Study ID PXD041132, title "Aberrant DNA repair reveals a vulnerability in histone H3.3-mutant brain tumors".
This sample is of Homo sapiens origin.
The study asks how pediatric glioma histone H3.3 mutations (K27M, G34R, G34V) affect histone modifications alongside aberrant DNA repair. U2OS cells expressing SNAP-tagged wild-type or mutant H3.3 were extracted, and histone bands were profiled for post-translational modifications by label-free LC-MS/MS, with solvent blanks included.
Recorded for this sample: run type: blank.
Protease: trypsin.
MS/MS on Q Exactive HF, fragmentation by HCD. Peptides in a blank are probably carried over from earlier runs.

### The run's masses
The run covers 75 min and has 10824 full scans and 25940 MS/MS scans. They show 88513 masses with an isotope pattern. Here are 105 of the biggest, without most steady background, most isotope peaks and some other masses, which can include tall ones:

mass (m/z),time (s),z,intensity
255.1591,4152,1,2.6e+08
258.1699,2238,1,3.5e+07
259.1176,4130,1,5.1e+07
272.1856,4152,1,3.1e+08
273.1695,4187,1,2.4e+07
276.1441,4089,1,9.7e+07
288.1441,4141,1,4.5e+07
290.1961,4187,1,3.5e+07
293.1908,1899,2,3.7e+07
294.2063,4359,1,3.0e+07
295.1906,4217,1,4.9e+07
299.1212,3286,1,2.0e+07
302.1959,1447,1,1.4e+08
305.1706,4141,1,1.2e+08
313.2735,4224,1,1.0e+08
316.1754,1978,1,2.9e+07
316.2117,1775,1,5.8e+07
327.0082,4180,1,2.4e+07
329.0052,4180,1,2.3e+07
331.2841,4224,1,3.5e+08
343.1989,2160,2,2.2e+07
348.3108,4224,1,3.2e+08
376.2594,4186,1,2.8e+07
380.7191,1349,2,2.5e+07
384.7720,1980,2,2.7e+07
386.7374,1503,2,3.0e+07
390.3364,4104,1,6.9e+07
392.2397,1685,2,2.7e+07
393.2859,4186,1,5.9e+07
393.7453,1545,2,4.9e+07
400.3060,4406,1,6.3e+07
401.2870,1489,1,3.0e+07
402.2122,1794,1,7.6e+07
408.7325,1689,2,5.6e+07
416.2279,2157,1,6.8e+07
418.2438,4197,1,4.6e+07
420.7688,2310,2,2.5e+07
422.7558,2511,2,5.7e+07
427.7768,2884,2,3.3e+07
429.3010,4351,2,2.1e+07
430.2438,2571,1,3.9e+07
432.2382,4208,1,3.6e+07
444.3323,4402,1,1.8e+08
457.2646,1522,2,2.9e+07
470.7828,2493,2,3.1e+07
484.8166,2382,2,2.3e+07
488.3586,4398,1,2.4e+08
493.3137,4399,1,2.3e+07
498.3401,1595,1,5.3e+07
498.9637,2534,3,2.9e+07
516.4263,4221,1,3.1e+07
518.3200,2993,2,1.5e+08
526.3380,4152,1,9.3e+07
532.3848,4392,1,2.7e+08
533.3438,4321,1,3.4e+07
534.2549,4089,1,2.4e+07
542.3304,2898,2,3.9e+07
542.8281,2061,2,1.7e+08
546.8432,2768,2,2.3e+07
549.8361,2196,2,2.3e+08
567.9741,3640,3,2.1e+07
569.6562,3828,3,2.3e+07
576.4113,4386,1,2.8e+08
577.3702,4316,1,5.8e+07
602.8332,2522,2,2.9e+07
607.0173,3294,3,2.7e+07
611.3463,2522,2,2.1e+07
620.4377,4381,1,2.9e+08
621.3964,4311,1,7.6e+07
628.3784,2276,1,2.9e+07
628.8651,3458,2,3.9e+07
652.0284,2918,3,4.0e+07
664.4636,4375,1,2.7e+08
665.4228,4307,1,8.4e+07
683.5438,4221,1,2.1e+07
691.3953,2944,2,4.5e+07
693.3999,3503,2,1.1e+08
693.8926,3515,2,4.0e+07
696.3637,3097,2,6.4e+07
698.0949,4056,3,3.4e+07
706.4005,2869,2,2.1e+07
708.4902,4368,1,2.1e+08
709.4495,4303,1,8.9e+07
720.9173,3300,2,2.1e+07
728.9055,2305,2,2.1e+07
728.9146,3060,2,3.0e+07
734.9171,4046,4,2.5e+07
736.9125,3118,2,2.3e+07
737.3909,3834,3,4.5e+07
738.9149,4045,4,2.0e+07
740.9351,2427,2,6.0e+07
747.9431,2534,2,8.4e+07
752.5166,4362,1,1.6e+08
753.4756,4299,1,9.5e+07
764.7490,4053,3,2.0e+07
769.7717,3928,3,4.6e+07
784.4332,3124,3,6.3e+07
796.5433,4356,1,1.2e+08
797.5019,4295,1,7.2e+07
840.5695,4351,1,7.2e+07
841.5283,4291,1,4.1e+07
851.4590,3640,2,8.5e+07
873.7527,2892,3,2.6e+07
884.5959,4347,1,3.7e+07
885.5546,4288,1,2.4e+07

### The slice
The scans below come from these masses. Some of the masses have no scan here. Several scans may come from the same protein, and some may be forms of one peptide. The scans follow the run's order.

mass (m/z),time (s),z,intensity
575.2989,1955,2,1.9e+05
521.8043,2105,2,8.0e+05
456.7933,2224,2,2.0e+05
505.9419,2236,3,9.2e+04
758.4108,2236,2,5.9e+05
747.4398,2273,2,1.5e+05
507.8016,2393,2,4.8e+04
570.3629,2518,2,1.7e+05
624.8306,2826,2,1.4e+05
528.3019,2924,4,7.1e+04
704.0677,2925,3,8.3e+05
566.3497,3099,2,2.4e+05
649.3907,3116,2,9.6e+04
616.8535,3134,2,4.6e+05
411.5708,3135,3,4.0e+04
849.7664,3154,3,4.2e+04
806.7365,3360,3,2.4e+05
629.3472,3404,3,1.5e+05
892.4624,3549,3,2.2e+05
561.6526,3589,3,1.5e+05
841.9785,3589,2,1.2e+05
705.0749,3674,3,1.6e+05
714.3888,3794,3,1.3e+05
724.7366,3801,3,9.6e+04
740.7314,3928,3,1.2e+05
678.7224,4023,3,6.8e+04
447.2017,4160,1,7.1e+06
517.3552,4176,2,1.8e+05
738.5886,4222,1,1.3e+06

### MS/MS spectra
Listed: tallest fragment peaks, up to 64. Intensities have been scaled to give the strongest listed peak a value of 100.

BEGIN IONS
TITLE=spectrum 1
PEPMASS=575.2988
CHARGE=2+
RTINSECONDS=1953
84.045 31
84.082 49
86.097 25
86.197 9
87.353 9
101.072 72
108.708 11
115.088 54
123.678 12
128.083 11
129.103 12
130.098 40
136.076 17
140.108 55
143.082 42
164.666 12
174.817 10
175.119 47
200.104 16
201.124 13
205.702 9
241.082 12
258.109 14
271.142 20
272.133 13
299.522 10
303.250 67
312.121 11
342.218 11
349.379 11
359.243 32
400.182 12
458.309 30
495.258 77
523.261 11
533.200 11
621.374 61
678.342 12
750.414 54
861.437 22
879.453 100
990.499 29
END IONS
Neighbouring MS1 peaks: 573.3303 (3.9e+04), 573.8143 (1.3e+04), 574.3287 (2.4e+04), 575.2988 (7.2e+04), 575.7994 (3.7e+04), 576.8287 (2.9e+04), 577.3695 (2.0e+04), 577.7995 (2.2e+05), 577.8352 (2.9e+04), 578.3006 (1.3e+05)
Labelled peaks: {"y1": 175.119, "y2": 359.243, "y3": 458.309, "y4": 621.374, "y5": 750.414, "y6": 879.453, "b2": 143.082, "b3": 271.142, "b4": 400.182, "y2-NH3": 342.218, "y6-H2O": 861.437, "y7-NH3": 990.499, "y7-H2O++": 495.258, "a2": 115.088, "AQ internal": 200.104, "QE internal": 258.109, "imm(E-H2O)": 84.045, "imm(Q)": 101.072, "imm(Y)": 136.076}
Leading candidate: AAQEEYVK[Propionyl]R [90%]

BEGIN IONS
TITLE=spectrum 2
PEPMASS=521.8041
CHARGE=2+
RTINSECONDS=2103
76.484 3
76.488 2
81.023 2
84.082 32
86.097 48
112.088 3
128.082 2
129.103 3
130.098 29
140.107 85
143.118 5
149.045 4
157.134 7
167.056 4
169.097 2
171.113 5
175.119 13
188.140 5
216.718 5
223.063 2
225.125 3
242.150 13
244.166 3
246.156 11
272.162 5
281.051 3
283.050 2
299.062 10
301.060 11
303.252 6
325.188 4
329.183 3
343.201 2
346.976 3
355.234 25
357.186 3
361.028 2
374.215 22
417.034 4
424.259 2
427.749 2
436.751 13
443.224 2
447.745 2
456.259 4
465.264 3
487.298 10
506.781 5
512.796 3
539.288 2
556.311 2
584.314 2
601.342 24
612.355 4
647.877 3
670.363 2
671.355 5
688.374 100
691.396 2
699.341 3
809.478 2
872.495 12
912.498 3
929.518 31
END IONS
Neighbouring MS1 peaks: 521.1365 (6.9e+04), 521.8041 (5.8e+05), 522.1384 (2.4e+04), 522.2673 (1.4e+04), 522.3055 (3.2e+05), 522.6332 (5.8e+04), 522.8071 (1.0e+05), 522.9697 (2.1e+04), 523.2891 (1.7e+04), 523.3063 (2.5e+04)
Labelled peaks: {"y1": 175.119, "y2": 246.156, "y3": 374.215, "y4": 487.298, "y5": 601.342, "y6": 688.374, "y7": 872.495, "y7++": 436.751, "y8": 929.518, "y8++": 465.264, "b2": 171.113, "b3": 355.234, "b5": 556.311, "y3-NH3": 357.186, "y5-NH3": 584.314, "y6-H2O": 670.363, "y7-H2O++": 427.749, "y8-NH3": 912.498, "y8-H2O++": 456.259, "b4-H2O": 424.259, "b5-NH3": 539.288, "a2": 143.118, "prec-H2O++": 512.796, "GK[Propionyl] internal": 242.150, "K[Propionyl]S-CO internal": 244.166, "K[Propionyl]S internal": 272.162, "GK[Propionyl]S internal": 329.183, "GK[Propionyl]SN internal": 443.224, "imm(L/I)": 86.097, "imm(R-NH3)": 112.088}
Leading candidate: LGK[Propionyl]SNIQAR [90%]

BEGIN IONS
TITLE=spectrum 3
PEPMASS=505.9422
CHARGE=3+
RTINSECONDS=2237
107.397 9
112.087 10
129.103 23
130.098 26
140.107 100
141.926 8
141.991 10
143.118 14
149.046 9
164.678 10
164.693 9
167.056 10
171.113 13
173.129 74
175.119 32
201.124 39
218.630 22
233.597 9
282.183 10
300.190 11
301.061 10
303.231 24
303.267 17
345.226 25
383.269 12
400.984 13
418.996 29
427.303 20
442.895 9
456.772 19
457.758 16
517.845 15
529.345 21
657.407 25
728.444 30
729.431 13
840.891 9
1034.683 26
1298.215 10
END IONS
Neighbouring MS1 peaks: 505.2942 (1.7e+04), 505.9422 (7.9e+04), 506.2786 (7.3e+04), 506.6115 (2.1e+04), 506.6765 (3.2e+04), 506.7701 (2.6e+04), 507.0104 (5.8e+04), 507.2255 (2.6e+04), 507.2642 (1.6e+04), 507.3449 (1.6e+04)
Labelled peaks: {"y1": 175.119, "y3": 345.226, "y4": 529.345, "y5": 657.407, "y6": 728.444, "y8++": 457.758, "b2": 201.124, "b3": 300.190, "b3-H2O": 282.183, "a2": 173.129, "imm(R-NH3)": 112.087}
Leading candidate: TVVAGSSDAAQK[Propionyl]AVR [90%]

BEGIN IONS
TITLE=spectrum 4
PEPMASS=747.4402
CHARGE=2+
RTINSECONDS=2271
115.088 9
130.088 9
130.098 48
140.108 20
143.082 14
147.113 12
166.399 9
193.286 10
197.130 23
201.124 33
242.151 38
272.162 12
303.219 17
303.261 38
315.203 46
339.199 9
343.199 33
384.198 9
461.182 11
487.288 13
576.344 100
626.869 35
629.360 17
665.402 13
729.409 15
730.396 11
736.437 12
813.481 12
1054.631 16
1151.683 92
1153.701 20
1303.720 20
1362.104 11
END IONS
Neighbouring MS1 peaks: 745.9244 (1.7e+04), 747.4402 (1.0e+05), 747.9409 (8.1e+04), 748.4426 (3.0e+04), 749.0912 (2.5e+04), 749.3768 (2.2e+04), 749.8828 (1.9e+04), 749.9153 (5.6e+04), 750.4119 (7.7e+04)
Labelled peaks: {"y1": 147.113, "y3": 315.203, "y5": 487.288, "y7": 629.360, "y8": 813.481, "y10": 1054.631, "y11": 1151.683, "y11++": 576.344, "y12++": 626.869, "b2": 143.082, "b3": 242.151, "b4": 343.199, "y1-NH3": 130.088, "y2-NH3": 201.124, "a2": 115.088, "AVT internal": 272.162, "PGK[Propionyl]K[Propionyl]AA internal": 665.402}
Leading candidate: AAVTPGK[Propionyl]K[Propionyl]AAATPAK [90%]

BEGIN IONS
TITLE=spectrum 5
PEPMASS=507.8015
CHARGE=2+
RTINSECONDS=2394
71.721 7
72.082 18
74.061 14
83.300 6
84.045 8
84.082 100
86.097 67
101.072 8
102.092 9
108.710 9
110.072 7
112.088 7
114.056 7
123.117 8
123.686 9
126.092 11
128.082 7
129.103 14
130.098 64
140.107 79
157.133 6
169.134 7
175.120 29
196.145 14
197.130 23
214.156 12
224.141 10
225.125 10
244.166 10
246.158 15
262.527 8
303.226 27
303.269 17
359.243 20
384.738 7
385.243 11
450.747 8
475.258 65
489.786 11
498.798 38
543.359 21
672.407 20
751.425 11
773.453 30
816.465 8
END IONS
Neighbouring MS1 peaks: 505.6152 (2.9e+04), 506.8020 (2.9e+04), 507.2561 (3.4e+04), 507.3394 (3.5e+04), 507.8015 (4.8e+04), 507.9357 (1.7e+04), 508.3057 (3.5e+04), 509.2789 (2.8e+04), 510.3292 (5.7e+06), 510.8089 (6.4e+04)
Labelled peaks: {"y1": 175.120, "y2": 246.158, "y3": 359.243, "y4": 543.359, "y5": 672.407, "y6": 773.453, "b2-H2O": 224.141, "b2-NH3": 225.125, "a1": 101.072, "a2": 214.156, "prec-H2O++": 498.798, "imm(T)": 74.061, "imm(E-H2O)": 84.045, "imm(L/I)": 86.097, "imm(R-NH3)": 112.088}
Leading candidate: QLTEK[Propionyl]LAR [90%]

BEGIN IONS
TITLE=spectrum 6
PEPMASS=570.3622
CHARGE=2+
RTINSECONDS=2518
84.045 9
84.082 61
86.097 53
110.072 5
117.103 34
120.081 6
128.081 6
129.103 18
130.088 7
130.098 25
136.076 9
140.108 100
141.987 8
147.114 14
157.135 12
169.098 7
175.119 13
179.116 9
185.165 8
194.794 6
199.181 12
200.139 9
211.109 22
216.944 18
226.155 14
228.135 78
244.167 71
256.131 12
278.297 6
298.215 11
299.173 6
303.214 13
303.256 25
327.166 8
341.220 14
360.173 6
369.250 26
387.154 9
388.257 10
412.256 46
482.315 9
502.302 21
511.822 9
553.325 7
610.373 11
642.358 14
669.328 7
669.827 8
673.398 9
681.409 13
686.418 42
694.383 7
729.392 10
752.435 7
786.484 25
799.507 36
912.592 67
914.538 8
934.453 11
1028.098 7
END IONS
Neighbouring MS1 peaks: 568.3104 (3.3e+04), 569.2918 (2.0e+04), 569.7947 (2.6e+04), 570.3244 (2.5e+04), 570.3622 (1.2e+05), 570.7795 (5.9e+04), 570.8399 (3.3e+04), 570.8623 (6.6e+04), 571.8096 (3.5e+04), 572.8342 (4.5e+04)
Labelled peaks: {"y1": 147.114, "y3": 388.257, "y4": 502.302, "y5": 686.418, "y6": 799.507, "y7": 912.592, "b2": 228.135, "b3": 341.220, "y1-H2O": 129.103, "y1-NH3": 130.088, "b2-NH3": 211.109, "a2": 200.139, "IK[Propionyl]N internal": 412.256, "imm(Q-NH3)": 84.045, "imm(K-NH3)": 84.082, "imm(L/I)": 86.097}
Leading candidate: VQLIK[Propionyl]NGK[Propionyl]K [90%]

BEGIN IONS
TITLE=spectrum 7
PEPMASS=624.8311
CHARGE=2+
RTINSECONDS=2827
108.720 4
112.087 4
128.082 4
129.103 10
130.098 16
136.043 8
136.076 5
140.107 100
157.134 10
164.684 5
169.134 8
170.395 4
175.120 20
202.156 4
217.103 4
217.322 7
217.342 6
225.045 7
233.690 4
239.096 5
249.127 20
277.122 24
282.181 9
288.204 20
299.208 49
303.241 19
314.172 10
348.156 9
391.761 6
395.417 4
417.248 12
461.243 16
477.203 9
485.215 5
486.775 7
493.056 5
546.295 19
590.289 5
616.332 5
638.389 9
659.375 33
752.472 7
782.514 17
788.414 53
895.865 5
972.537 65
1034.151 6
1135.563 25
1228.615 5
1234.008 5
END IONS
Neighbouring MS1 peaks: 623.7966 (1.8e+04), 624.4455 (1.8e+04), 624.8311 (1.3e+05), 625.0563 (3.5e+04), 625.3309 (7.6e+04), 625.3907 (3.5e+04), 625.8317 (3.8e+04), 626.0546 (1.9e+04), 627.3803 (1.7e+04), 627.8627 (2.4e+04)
Labelled peaks: {"y1": 175.120, "y2": 288.204, "y3": 417.248, "y4": 546.295, "y5": 659.375, "y6": 788.414, "y8": 1135.563, "b3": 461.243, "b4": 590.289, "M[Oxidation]K[Lactyl]E internal": 477.203, "imm(R-NH3)": 112.087}
Leading candidate: LM[Oxidation]K[Lactyl]ELEEIR [75%]

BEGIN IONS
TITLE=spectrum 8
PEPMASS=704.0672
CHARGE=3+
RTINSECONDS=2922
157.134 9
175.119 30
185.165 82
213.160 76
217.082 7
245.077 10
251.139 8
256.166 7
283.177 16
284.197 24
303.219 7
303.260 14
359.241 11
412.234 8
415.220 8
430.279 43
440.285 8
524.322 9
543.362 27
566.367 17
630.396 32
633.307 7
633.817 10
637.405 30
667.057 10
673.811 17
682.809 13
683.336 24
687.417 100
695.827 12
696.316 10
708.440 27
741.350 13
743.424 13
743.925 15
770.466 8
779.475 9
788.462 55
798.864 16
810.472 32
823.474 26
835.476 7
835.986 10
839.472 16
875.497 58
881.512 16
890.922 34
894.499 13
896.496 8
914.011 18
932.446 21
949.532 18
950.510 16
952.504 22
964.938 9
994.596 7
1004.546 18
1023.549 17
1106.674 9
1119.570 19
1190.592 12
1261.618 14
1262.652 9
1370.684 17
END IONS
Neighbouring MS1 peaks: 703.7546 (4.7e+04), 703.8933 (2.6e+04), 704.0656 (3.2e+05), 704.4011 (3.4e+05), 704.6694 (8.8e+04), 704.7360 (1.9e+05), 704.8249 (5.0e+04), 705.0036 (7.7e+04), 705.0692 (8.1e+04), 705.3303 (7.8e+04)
Labelled peaks: {"y1": 175.119, "y2": 359.241, "y3": 430.279, "y4": 543.362, "y5": 630.396, "y6": 687.417, "y7": 788.462, "y8": 875.497, "y9": 1004.546, "y10": 1119.570, "y18++": 914.011, "y19++": 949.532, "b2": 213.160, "b3": 284.197, "b6": 566.367, "a2": 185.165, "ES internal": 217.082, "DE internal": 245.077, "AK[Propionyl] internal": 256.166, "PGK internal": 283.177}
Leading candidate: IVAPGKGILAADESTGSIAK[Propionyl]R [90%]

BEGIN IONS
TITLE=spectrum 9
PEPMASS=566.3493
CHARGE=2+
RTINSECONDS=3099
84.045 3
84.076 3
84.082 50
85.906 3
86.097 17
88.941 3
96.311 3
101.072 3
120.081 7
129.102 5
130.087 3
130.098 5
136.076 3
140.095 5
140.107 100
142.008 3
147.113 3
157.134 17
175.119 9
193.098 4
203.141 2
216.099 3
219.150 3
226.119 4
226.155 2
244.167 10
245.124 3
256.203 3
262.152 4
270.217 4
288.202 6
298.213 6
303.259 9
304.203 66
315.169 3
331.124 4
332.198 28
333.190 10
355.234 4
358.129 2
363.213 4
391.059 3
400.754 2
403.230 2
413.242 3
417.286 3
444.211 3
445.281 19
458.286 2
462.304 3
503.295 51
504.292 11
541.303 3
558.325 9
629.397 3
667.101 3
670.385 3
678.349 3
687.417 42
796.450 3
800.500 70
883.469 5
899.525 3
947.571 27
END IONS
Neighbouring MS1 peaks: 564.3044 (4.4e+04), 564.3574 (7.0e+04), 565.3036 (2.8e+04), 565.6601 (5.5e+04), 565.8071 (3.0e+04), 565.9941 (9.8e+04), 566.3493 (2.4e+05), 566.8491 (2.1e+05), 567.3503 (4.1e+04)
Labelled peaks: {"y1": 175.119, "y2": 262.152, "y3": 333.190, "y5": 503.295, "y6": 687.417, "y7": 800.500, "y7++": 400.754, "y8": 947.571, "b2": 332.198, "b3": 445.281, "b4": 629.397, "y2-NH3": 245.124, "y6-NH3": 670.385, "b2-NH3": 315.169, "a1": 157.134, "a2": 304.203, "a3": 417.286, "LK[Propionyl]-CO internal": 270.217, "LK[Propionyl] internal": 298.213, "LK[Propionyl]G internal": 355.234, "imm(L/I)": 86.097, "imm(F)": 120.081}
Leading candidate: K[Propionyl]FLK[Propionyl]GLASR [90%]

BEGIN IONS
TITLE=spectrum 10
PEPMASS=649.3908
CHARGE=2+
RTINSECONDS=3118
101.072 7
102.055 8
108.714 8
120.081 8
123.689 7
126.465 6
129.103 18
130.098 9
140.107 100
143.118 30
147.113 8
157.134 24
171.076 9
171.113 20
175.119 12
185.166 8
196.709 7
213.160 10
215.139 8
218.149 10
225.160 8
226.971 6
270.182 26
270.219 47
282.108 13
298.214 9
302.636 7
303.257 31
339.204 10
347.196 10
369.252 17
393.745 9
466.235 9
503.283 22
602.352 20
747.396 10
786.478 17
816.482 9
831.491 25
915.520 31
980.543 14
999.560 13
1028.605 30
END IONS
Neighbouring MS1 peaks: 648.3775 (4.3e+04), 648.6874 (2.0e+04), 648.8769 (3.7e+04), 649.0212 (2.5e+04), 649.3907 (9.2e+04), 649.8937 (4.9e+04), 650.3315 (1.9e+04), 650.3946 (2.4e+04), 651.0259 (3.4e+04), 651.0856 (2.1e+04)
Labelled peaks: {"y1": 147.113, "y2": 218.149, "y3": 347.196, "y5": 503.283, "y6": 602.352, "y7": 786.478, "y7++": 393.745, "y8": 915.520, "y9": 1028.605, "b2": 171.113, "b3": 270.182, "y1-H2O": 129.103, "a2": 143.118, "imm(E)": 102.055}
Leading candidate: GIVLEK[Propionyl]VGVEAK [90%]

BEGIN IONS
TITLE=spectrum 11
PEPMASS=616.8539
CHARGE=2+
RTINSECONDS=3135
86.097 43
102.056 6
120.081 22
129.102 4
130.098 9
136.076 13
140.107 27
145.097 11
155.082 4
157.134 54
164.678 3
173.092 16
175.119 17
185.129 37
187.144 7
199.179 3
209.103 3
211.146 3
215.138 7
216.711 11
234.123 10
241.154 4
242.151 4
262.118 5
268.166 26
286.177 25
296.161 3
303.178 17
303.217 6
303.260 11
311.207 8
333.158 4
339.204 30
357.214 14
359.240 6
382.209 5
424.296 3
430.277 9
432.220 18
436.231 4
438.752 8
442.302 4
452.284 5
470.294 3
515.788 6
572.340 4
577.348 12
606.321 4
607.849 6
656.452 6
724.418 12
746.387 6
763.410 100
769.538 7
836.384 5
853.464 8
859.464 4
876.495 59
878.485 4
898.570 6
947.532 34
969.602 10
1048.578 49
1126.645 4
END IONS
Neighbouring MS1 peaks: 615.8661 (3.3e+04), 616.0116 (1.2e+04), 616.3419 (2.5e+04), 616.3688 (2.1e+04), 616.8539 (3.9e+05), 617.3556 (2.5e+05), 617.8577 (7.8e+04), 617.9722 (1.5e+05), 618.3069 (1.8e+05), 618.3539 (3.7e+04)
Labelled peaks: {"y1": 175.119, "y2": 303.178, "y3": 432.220, "y5": 763.410, "y5++": 382.209, "y6": 876.495, "y6++": 438.752, "y7": 947.532, "y8": 1048.578, "b2": 185.129, "b3": 286.177, "b4": 357.214, "b5": 470.294, "y5-NH3": 746.387, "y6-NH3": 859.464, "y8-H2O++": 515.788, "b3-H2O": 268.166, "b4-H2O": 339.204, "b5-H2O": 452.284, "a2": 157.134, "a5": 442.302, "prec-H2O++": 607.849, "TA-CO internal": 145.097, "TA-H2O internal": 155.082, "TA internal": 173.092, "LT-CO internal": 187.144, "LT internal": 215.138, "imm(L/I)": 86.097, "imm(E)": 102.056, "imm(F)": 120.081}
Leading candidate: ALTALFK[Propionyl]EQR [90%]

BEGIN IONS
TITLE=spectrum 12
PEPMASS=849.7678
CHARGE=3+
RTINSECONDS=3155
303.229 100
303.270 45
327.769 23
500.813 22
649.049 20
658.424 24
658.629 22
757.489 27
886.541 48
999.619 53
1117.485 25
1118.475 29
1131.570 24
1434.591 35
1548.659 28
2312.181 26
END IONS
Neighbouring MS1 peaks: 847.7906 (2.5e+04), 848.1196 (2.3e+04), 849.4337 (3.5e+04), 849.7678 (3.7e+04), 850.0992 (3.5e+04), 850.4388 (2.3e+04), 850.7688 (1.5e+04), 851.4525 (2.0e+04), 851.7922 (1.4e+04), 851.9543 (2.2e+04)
Labelled peaks: {"y5": 658.424, "y6": 757.489, "y7": 886.541, "y8": 999.619, "b10": 1117.485, "b13": 1434.591}
Leading candidate: GATELTHEDYMEGILEVQAK[Propionyl]KK isolated at M+1 [20%]; alternatively GATELTHEDYMEGILEVQAKK[Propionyl]K isolated at M+1 [20%]
These differ only in where the modification sits.

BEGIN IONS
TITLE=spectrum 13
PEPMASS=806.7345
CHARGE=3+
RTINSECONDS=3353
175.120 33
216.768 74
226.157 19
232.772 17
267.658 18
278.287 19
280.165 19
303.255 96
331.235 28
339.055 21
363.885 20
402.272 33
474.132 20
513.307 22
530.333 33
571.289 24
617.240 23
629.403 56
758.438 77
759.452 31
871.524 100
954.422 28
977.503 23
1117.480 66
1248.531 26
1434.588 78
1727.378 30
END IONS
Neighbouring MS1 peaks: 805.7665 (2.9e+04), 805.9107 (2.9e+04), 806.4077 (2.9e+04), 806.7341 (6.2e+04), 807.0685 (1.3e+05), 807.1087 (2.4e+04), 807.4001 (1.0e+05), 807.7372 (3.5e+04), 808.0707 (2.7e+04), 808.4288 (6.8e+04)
Labelled peaks: {"y2": 331.235, "y3": 402.272, "y4": 530.333, "y5": 629.403, "y6": 758.438, "y7": 871.524, "b9": 954.422, "b10": 1117.480, "b11": 1248.531, "b13": 1434.588, "y4-NH3": 513.307}
Leading candidate: GATELTHEDYMEGILEVQAK[Propionyl]K [90%]

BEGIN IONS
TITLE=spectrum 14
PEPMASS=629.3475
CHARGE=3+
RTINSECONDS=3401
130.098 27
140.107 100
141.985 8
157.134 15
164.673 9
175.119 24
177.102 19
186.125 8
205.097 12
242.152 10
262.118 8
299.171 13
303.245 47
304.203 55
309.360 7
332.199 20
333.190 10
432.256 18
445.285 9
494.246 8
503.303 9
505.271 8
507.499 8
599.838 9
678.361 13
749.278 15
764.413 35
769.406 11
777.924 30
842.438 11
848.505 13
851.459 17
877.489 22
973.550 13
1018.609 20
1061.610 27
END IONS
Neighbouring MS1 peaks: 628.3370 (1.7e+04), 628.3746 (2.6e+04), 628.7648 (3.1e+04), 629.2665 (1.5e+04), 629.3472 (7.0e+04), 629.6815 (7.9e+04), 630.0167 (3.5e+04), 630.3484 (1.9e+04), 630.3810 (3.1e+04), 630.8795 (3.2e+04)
Labelled peaks: {"y1": 175.119, "y3": 333.190, "y4": 432.256, "y5": 503.303, "y7": 764.413, "y8": 877.489, "y9": 1061.610, "y10++": 599.838, "y14++": 777.924, "y15++": 851.459, "b2": 332.199, "b3": 445.285, "b8++": 505.271, "y14-NH3++": 769.406, "y15-H2O++": 842.438, "a1": 157.134, "a2": 304.203, "AVA internal": 242.152, "NF internal": 262.118}
Leading candidate: K[Propionyl]FLDAGHK[Propionyl]LNFAVASR [70%]; alternatively [Propionyl]-KFLDAGHK[Propionyl]LNFAVASR [20%]
These differ only in where the modification sits.

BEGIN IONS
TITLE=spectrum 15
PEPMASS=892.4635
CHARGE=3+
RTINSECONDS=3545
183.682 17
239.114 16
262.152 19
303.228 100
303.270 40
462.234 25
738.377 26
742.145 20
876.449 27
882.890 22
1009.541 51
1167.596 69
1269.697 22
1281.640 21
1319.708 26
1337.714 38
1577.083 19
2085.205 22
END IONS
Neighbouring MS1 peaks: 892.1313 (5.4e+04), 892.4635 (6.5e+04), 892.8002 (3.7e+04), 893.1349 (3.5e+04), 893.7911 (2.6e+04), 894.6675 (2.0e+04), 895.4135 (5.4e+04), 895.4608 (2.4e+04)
Labelled peaks: {"y2": 262.152, "y4": 462.234, "y6": 738.377, "y9": 1009.541, "y11": 1167.596, "y13": 1337.714, "y13-H2O": 1319.708, "b2-H2O": 239.114}
Leading candidate: QQPDTEAVLNGK[Propionyl]GLGTGTLYIAESR isolated at M+1 [40%]

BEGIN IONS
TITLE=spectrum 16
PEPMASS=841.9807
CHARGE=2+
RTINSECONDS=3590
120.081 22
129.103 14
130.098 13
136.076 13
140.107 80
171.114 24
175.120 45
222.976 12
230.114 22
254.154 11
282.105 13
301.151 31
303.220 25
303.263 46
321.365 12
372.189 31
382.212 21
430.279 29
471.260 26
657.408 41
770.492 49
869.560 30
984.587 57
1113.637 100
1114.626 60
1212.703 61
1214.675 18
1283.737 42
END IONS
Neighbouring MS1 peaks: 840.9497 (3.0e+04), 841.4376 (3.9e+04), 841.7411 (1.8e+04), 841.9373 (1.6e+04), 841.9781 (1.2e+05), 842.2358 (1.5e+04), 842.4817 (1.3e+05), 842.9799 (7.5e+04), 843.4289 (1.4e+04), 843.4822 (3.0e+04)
Labelled peaks: {"y1": 175.120, "y3": 430.279, "y5": 657.408, "y6": 770.492, "y7": 869.560, "y8": 984.587, "y9": 1113.637, "y10": 1212.703, "y11": 1283.737, "b2": 171.114, "b5": 471.260, "b3-H2O": 254.154, "b4-H2O": 382.212, "TQ internal": 230.114, "ATQ internal": 301.151, "ATQA internal": 372.189}
Leading candidate: VATQAVEDVLNIAK[Propionyl]R [90%]

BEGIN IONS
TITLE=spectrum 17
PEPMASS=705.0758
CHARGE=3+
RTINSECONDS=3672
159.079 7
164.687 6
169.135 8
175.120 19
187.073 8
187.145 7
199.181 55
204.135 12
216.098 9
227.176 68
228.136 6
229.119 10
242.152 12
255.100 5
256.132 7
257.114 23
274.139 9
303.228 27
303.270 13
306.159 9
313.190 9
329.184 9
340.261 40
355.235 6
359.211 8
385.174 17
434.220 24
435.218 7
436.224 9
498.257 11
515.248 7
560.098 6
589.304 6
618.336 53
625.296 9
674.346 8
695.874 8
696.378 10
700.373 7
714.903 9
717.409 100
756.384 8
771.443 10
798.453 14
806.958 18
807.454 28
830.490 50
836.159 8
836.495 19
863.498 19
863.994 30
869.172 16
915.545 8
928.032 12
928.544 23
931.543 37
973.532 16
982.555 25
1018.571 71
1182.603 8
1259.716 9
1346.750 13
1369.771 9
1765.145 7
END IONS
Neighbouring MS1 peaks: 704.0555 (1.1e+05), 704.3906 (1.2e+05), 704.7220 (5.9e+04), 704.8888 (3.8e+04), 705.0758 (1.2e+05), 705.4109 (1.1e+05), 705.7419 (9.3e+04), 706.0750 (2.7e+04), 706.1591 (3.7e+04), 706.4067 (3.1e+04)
Labelled peaks: {"y1": 175.120, "y2": 306.159, "y3": 434.220, "y4": 618.336, "y5": 717.409, "y5++": 359.211, "y6": 830.490, "y7": 931.543, "y8": 1018.571, "y10": 1259.716, "y11": 1346.750, "b2": 227.176, "b3": 340.261, "b9-H2O": 836.495, "a2": 199.181, "GE internal": 187.073, "GK[Propionyl] internal": 242.152, "K[Propionyl]Q internal": 313.190, "SGK[Propionyl] internal": 329.184, "LLGA internal": 355.235}
Leading candidate: LLLLGAGESGK[Propionyl]STIVK[Propionyl]QMR [90%]

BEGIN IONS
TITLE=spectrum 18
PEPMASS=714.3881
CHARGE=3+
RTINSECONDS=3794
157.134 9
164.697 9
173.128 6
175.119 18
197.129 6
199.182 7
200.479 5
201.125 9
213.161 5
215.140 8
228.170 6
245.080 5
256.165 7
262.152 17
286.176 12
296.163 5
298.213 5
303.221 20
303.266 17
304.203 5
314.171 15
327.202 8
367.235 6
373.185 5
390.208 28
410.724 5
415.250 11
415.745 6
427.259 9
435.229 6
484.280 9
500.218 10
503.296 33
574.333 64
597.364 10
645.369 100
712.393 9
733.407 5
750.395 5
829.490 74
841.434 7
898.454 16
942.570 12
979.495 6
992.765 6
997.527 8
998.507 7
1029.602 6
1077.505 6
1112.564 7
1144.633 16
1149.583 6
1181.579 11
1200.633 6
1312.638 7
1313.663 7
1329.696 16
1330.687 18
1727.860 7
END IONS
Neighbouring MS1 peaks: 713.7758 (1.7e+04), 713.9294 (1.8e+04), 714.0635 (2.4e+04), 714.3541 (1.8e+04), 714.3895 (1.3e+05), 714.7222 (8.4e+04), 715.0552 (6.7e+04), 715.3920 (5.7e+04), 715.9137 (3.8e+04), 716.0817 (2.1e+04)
Labelled peaks: {"y1": 175.119, "y2": 262.152, "y3": 390.208, "y4": 503.296, "y5": 574.333, "y6": 645.369, "y7": 829.490, "y7++": 415.250, "y8": 942.570, "y9": 1029.602, "y10": 1144.633, "b2": 314.171, "b3": 427.259, "b4": 484.280, "b5": 597.364, "b6": 712.393, "b7": 841.434, "b8": 898.454, "b9": 997.527, "b10": 1112.564, "y3-NH3": 373.185, "b2-H2O": 296.163, "b11-H2O": 1181.579, "a1": 157.134, "a2": 286.176, "SL-CO internal": 173.128, "SL internal": 201.125, "K[Propionyl]A-CO internal": 228.170, "DE internal": 245.080, "K[Propionyl]A internal": 256.165, "LK[Propionyl] internal": 298.213, "K[Propionyl]AA internal": 327.202}
Leading candidate: [Propionyl]-KELGLDEGVDSLK[Propionyl]AAIQSR [65%]; alternatively K[Propionyl]ELGLDEGVDSLK[Propionyl]AAIQSR [25%]
These differ only in where the modification sits.

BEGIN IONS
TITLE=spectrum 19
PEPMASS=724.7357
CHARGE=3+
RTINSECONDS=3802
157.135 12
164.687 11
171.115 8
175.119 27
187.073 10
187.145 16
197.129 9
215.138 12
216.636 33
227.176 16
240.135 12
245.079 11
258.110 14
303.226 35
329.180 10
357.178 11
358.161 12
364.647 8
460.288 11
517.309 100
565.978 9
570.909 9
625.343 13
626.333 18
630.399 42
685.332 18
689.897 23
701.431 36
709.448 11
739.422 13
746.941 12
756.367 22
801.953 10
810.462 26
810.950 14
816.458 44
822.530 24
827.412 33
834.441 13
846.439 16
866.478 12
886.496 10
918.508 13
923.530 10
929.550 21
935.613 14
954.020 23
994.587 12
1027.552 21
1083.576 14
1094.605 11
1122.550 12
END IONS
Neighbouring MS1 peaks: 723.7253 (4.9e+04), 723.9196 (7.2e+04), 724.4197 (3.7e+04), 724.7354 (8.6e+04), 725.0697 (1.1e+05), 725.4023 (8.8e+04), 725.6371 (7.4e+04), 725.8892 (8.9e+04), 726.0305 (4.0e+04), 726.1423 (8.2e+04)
Labelled peaks: {"y1": 175.119, "y3": 460.288, "y4": 517.309, "y5": 630.399, "y6": 701.431, "y7": 816.458, "y8": 929.550, "b3": 329.180, "b7": 739.422, "b8": 886.496, "b2-H2O": 240.135, "DAIG internal": 357.178, "IDE internal": 358.161}
Leading candidate: EKAPSIIFIDELDAIGTK[Propionyl]R [90%]

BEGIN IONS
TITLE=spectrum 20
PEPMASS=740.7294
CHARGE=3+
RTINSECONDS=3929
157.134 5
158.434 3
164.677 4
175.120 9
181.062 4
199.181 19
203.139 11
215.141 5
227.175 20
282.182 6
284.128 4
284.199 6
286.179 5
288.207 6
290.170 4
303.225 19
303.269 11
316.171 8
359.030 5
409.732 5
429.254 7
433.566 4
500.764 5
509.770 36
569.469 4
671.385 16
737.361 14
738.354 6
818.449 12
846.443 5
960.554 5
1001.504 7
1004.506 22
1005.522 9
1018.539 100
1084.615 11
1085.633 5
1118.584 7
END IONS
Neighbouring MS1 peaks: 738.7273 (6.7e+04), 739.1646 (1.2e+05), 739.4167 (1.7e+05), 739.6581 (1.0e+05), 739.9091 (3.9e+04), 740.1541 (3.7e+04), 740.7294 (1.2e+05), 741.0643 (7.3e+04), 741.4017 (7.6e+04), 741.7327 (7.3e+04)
Labelled peaks: {"y1": 175.120, "y6": 737.361, "y8": 1018.539, "y8++": 509.770, "b2": 316.171, "b3": 429.254, "b5": 671.385, "b6": 818.449, "b6++": 409.732, "b8": 1004.506, "y8-NH3": 1001.504, "y8-H2O++": 500.764, "PK[Propionyl] internal": 282.182, "K[Propionyl]T internal": 286.179}
Leading candidate: MK[Propionyl]IELFADVVPK[Propionyl]TAENFR [35%]

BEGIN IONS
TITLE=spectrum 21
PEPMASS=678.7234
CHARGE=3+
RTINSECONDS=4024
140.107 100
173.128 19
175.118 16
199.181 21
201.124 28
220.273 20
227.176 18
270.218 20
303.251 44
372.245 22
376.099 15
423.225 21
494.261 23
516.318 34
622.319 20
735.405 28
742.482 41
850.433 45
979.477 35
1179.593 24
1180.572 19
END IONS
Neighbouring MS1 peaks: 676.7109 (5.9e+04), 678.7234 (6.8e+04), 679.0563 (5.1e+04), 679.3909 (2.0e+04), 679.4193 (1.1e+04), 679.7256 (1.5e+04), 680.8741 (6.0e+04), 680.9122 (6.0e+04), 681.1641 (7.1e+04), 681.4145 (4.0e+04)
Labelled peaks: {"y3": 423.225, "y4": 494.261, "y5": 622.319, "y6": 735.405, "y7": 850.433, "y8": 979.477, "y10": 1179.593, "b2": 227.176, "b5": 742.482, "a2": 199.181, "IS-CO internal": 173.128, "IS internal": 201.124, "FK[Propionyl]K[Propionyl] internal": 516.318}
Leading candidate: LLFK[Propionyl]K[Propionyl]ISLEDIQAFEK [90%]

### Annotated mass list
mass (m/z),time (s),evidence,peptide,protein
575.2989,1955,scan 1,AAQEEYVK[Propionyl]R,ALDOA
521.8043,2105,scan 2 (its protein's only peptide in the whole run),LGK[Propionyl]SNIQAR,CHTOP (rests on one peptide)
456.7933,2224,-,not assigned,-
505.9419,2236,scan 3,TVVAGSSDAAQK[Propionyl]AVR,DDAH2
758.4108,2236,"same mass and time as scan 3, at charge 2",TVVAGSSDAAQK[Propionyl]AVR,DDAH2
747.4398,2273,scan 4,AAVTPGK[Propionyl]K[Propionyl]AAATPAK,NCL
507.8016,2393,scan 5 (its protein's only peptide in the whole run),QLTEK[Propionyl]LAR,SSNA1 (rests on one peptide)
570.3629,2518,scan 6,VQLIK[Propionyl]NGK[Propionyl]K,RPS23
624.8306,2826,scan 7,LM[Oxidation]K[Lactyl]ELEEIR (uncertain),"UBE2L3 (or a close relative), if the peptide is right"
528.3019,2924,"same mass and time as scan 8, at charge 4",IVAPGKGILAADESTGSIAK[Propionyl]R,ALDOA
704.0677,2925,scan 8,IVAPGKGILAADESTGSIAK[Propionyl]R,ALDOA
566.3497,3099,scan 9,K[Propionyl]FLK[Propionyl]GLASR,APEX1
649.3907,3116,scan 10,GIVLEK[Propionyl]VGVEAK,RPS23
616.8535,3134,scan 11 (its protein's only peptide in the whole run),ALTALFK[Propionyl]EQR,ATXN10 (rests on one peptide)
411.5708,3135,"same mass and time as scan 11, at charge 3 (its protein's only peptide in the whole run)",ALTALFK[Propionyl]EQR,ATXN10 (rests on one peptide)
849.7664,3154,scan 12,GATELTHEDYMEGILEVQAK[Propionyl]KK isolated at M+1 (only a guess),"PSMC3, if the peptide is right"
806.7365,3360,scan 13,GATELTHEDYMEGILEVQAK[Propionyl]K,PSMC3
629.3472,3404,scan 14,K[Propionyl]FLDAGHK[Propionyl]LNFAVASR (site uncertain),PDIA3
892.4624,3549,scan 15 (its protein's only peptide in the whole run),QQPDTEAVLNGK[Propionyl]GLGTGTLYIAESR isolated at M+1 (only a guess),"CLNS1A, if the peptide is right (rests on one peptide)"
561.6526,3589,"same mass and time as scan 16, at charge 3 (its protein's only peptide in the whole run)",VATQAVEDVLNIAK[Propionyl]R,NADK2 (rests on one peptide)
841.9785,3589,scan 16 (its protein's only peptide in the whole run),VATQAVEDVLNIAK[Propionyl]R,NADK2 (rests on one peptide)
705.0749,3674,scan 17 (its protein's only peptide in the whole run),LLLLGAGESGK[Propionyl]STIVK[Propionyl]QMR,GNAS (or a close relative) (rests on one peptide)
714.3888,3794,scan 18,[Propionyl]-KELGLDEGVDSLK[Propionyl]AAIQSR (site uncertain),DNAJC9
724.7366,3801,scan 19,EKAPSIIFIDELDAIGTK[Propionyl]R,PSMC3
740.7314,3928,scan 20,MK[Propionyl]IELFADVVPK[Propionyl]TAENFR (only a guess),"PPIH, if the peptide is right"
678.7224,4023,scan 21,LLFK[Propionyl]K[Propionyl]ISLEDIQAFEK,DNAJC9
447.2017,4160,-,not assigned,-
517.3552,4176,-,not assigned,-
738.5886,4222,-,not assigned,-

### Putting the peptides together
- Scans 1 and 8: 2 peptides of Fructose-bisphosphate aldolase A (ALDOA, P04075). These scans cover residues 23-43 and 323-331 of its 364 residues.
- Scans 6 and 10: 2 peptides of Small ribosomal subunit protein uS12 (RPS23, P62266). These scans cover residues 49-60 and 72-80 of its 143 residues.
- Scans 13 and 19: 2 peptides of 26S proteasome regulatory subunit 6A (PSMC3, P17980). These scans cover residues 277-295 and 411-431 of its 439 residues. Scan 12 may belong here too.
- Scans 18 and 21: 2 peptides of DnaJ homolog subfamily C member 9 (DNAJC9, Q8WXX5). These scans cover residues 103-118 and 205-223 of its 260 residues.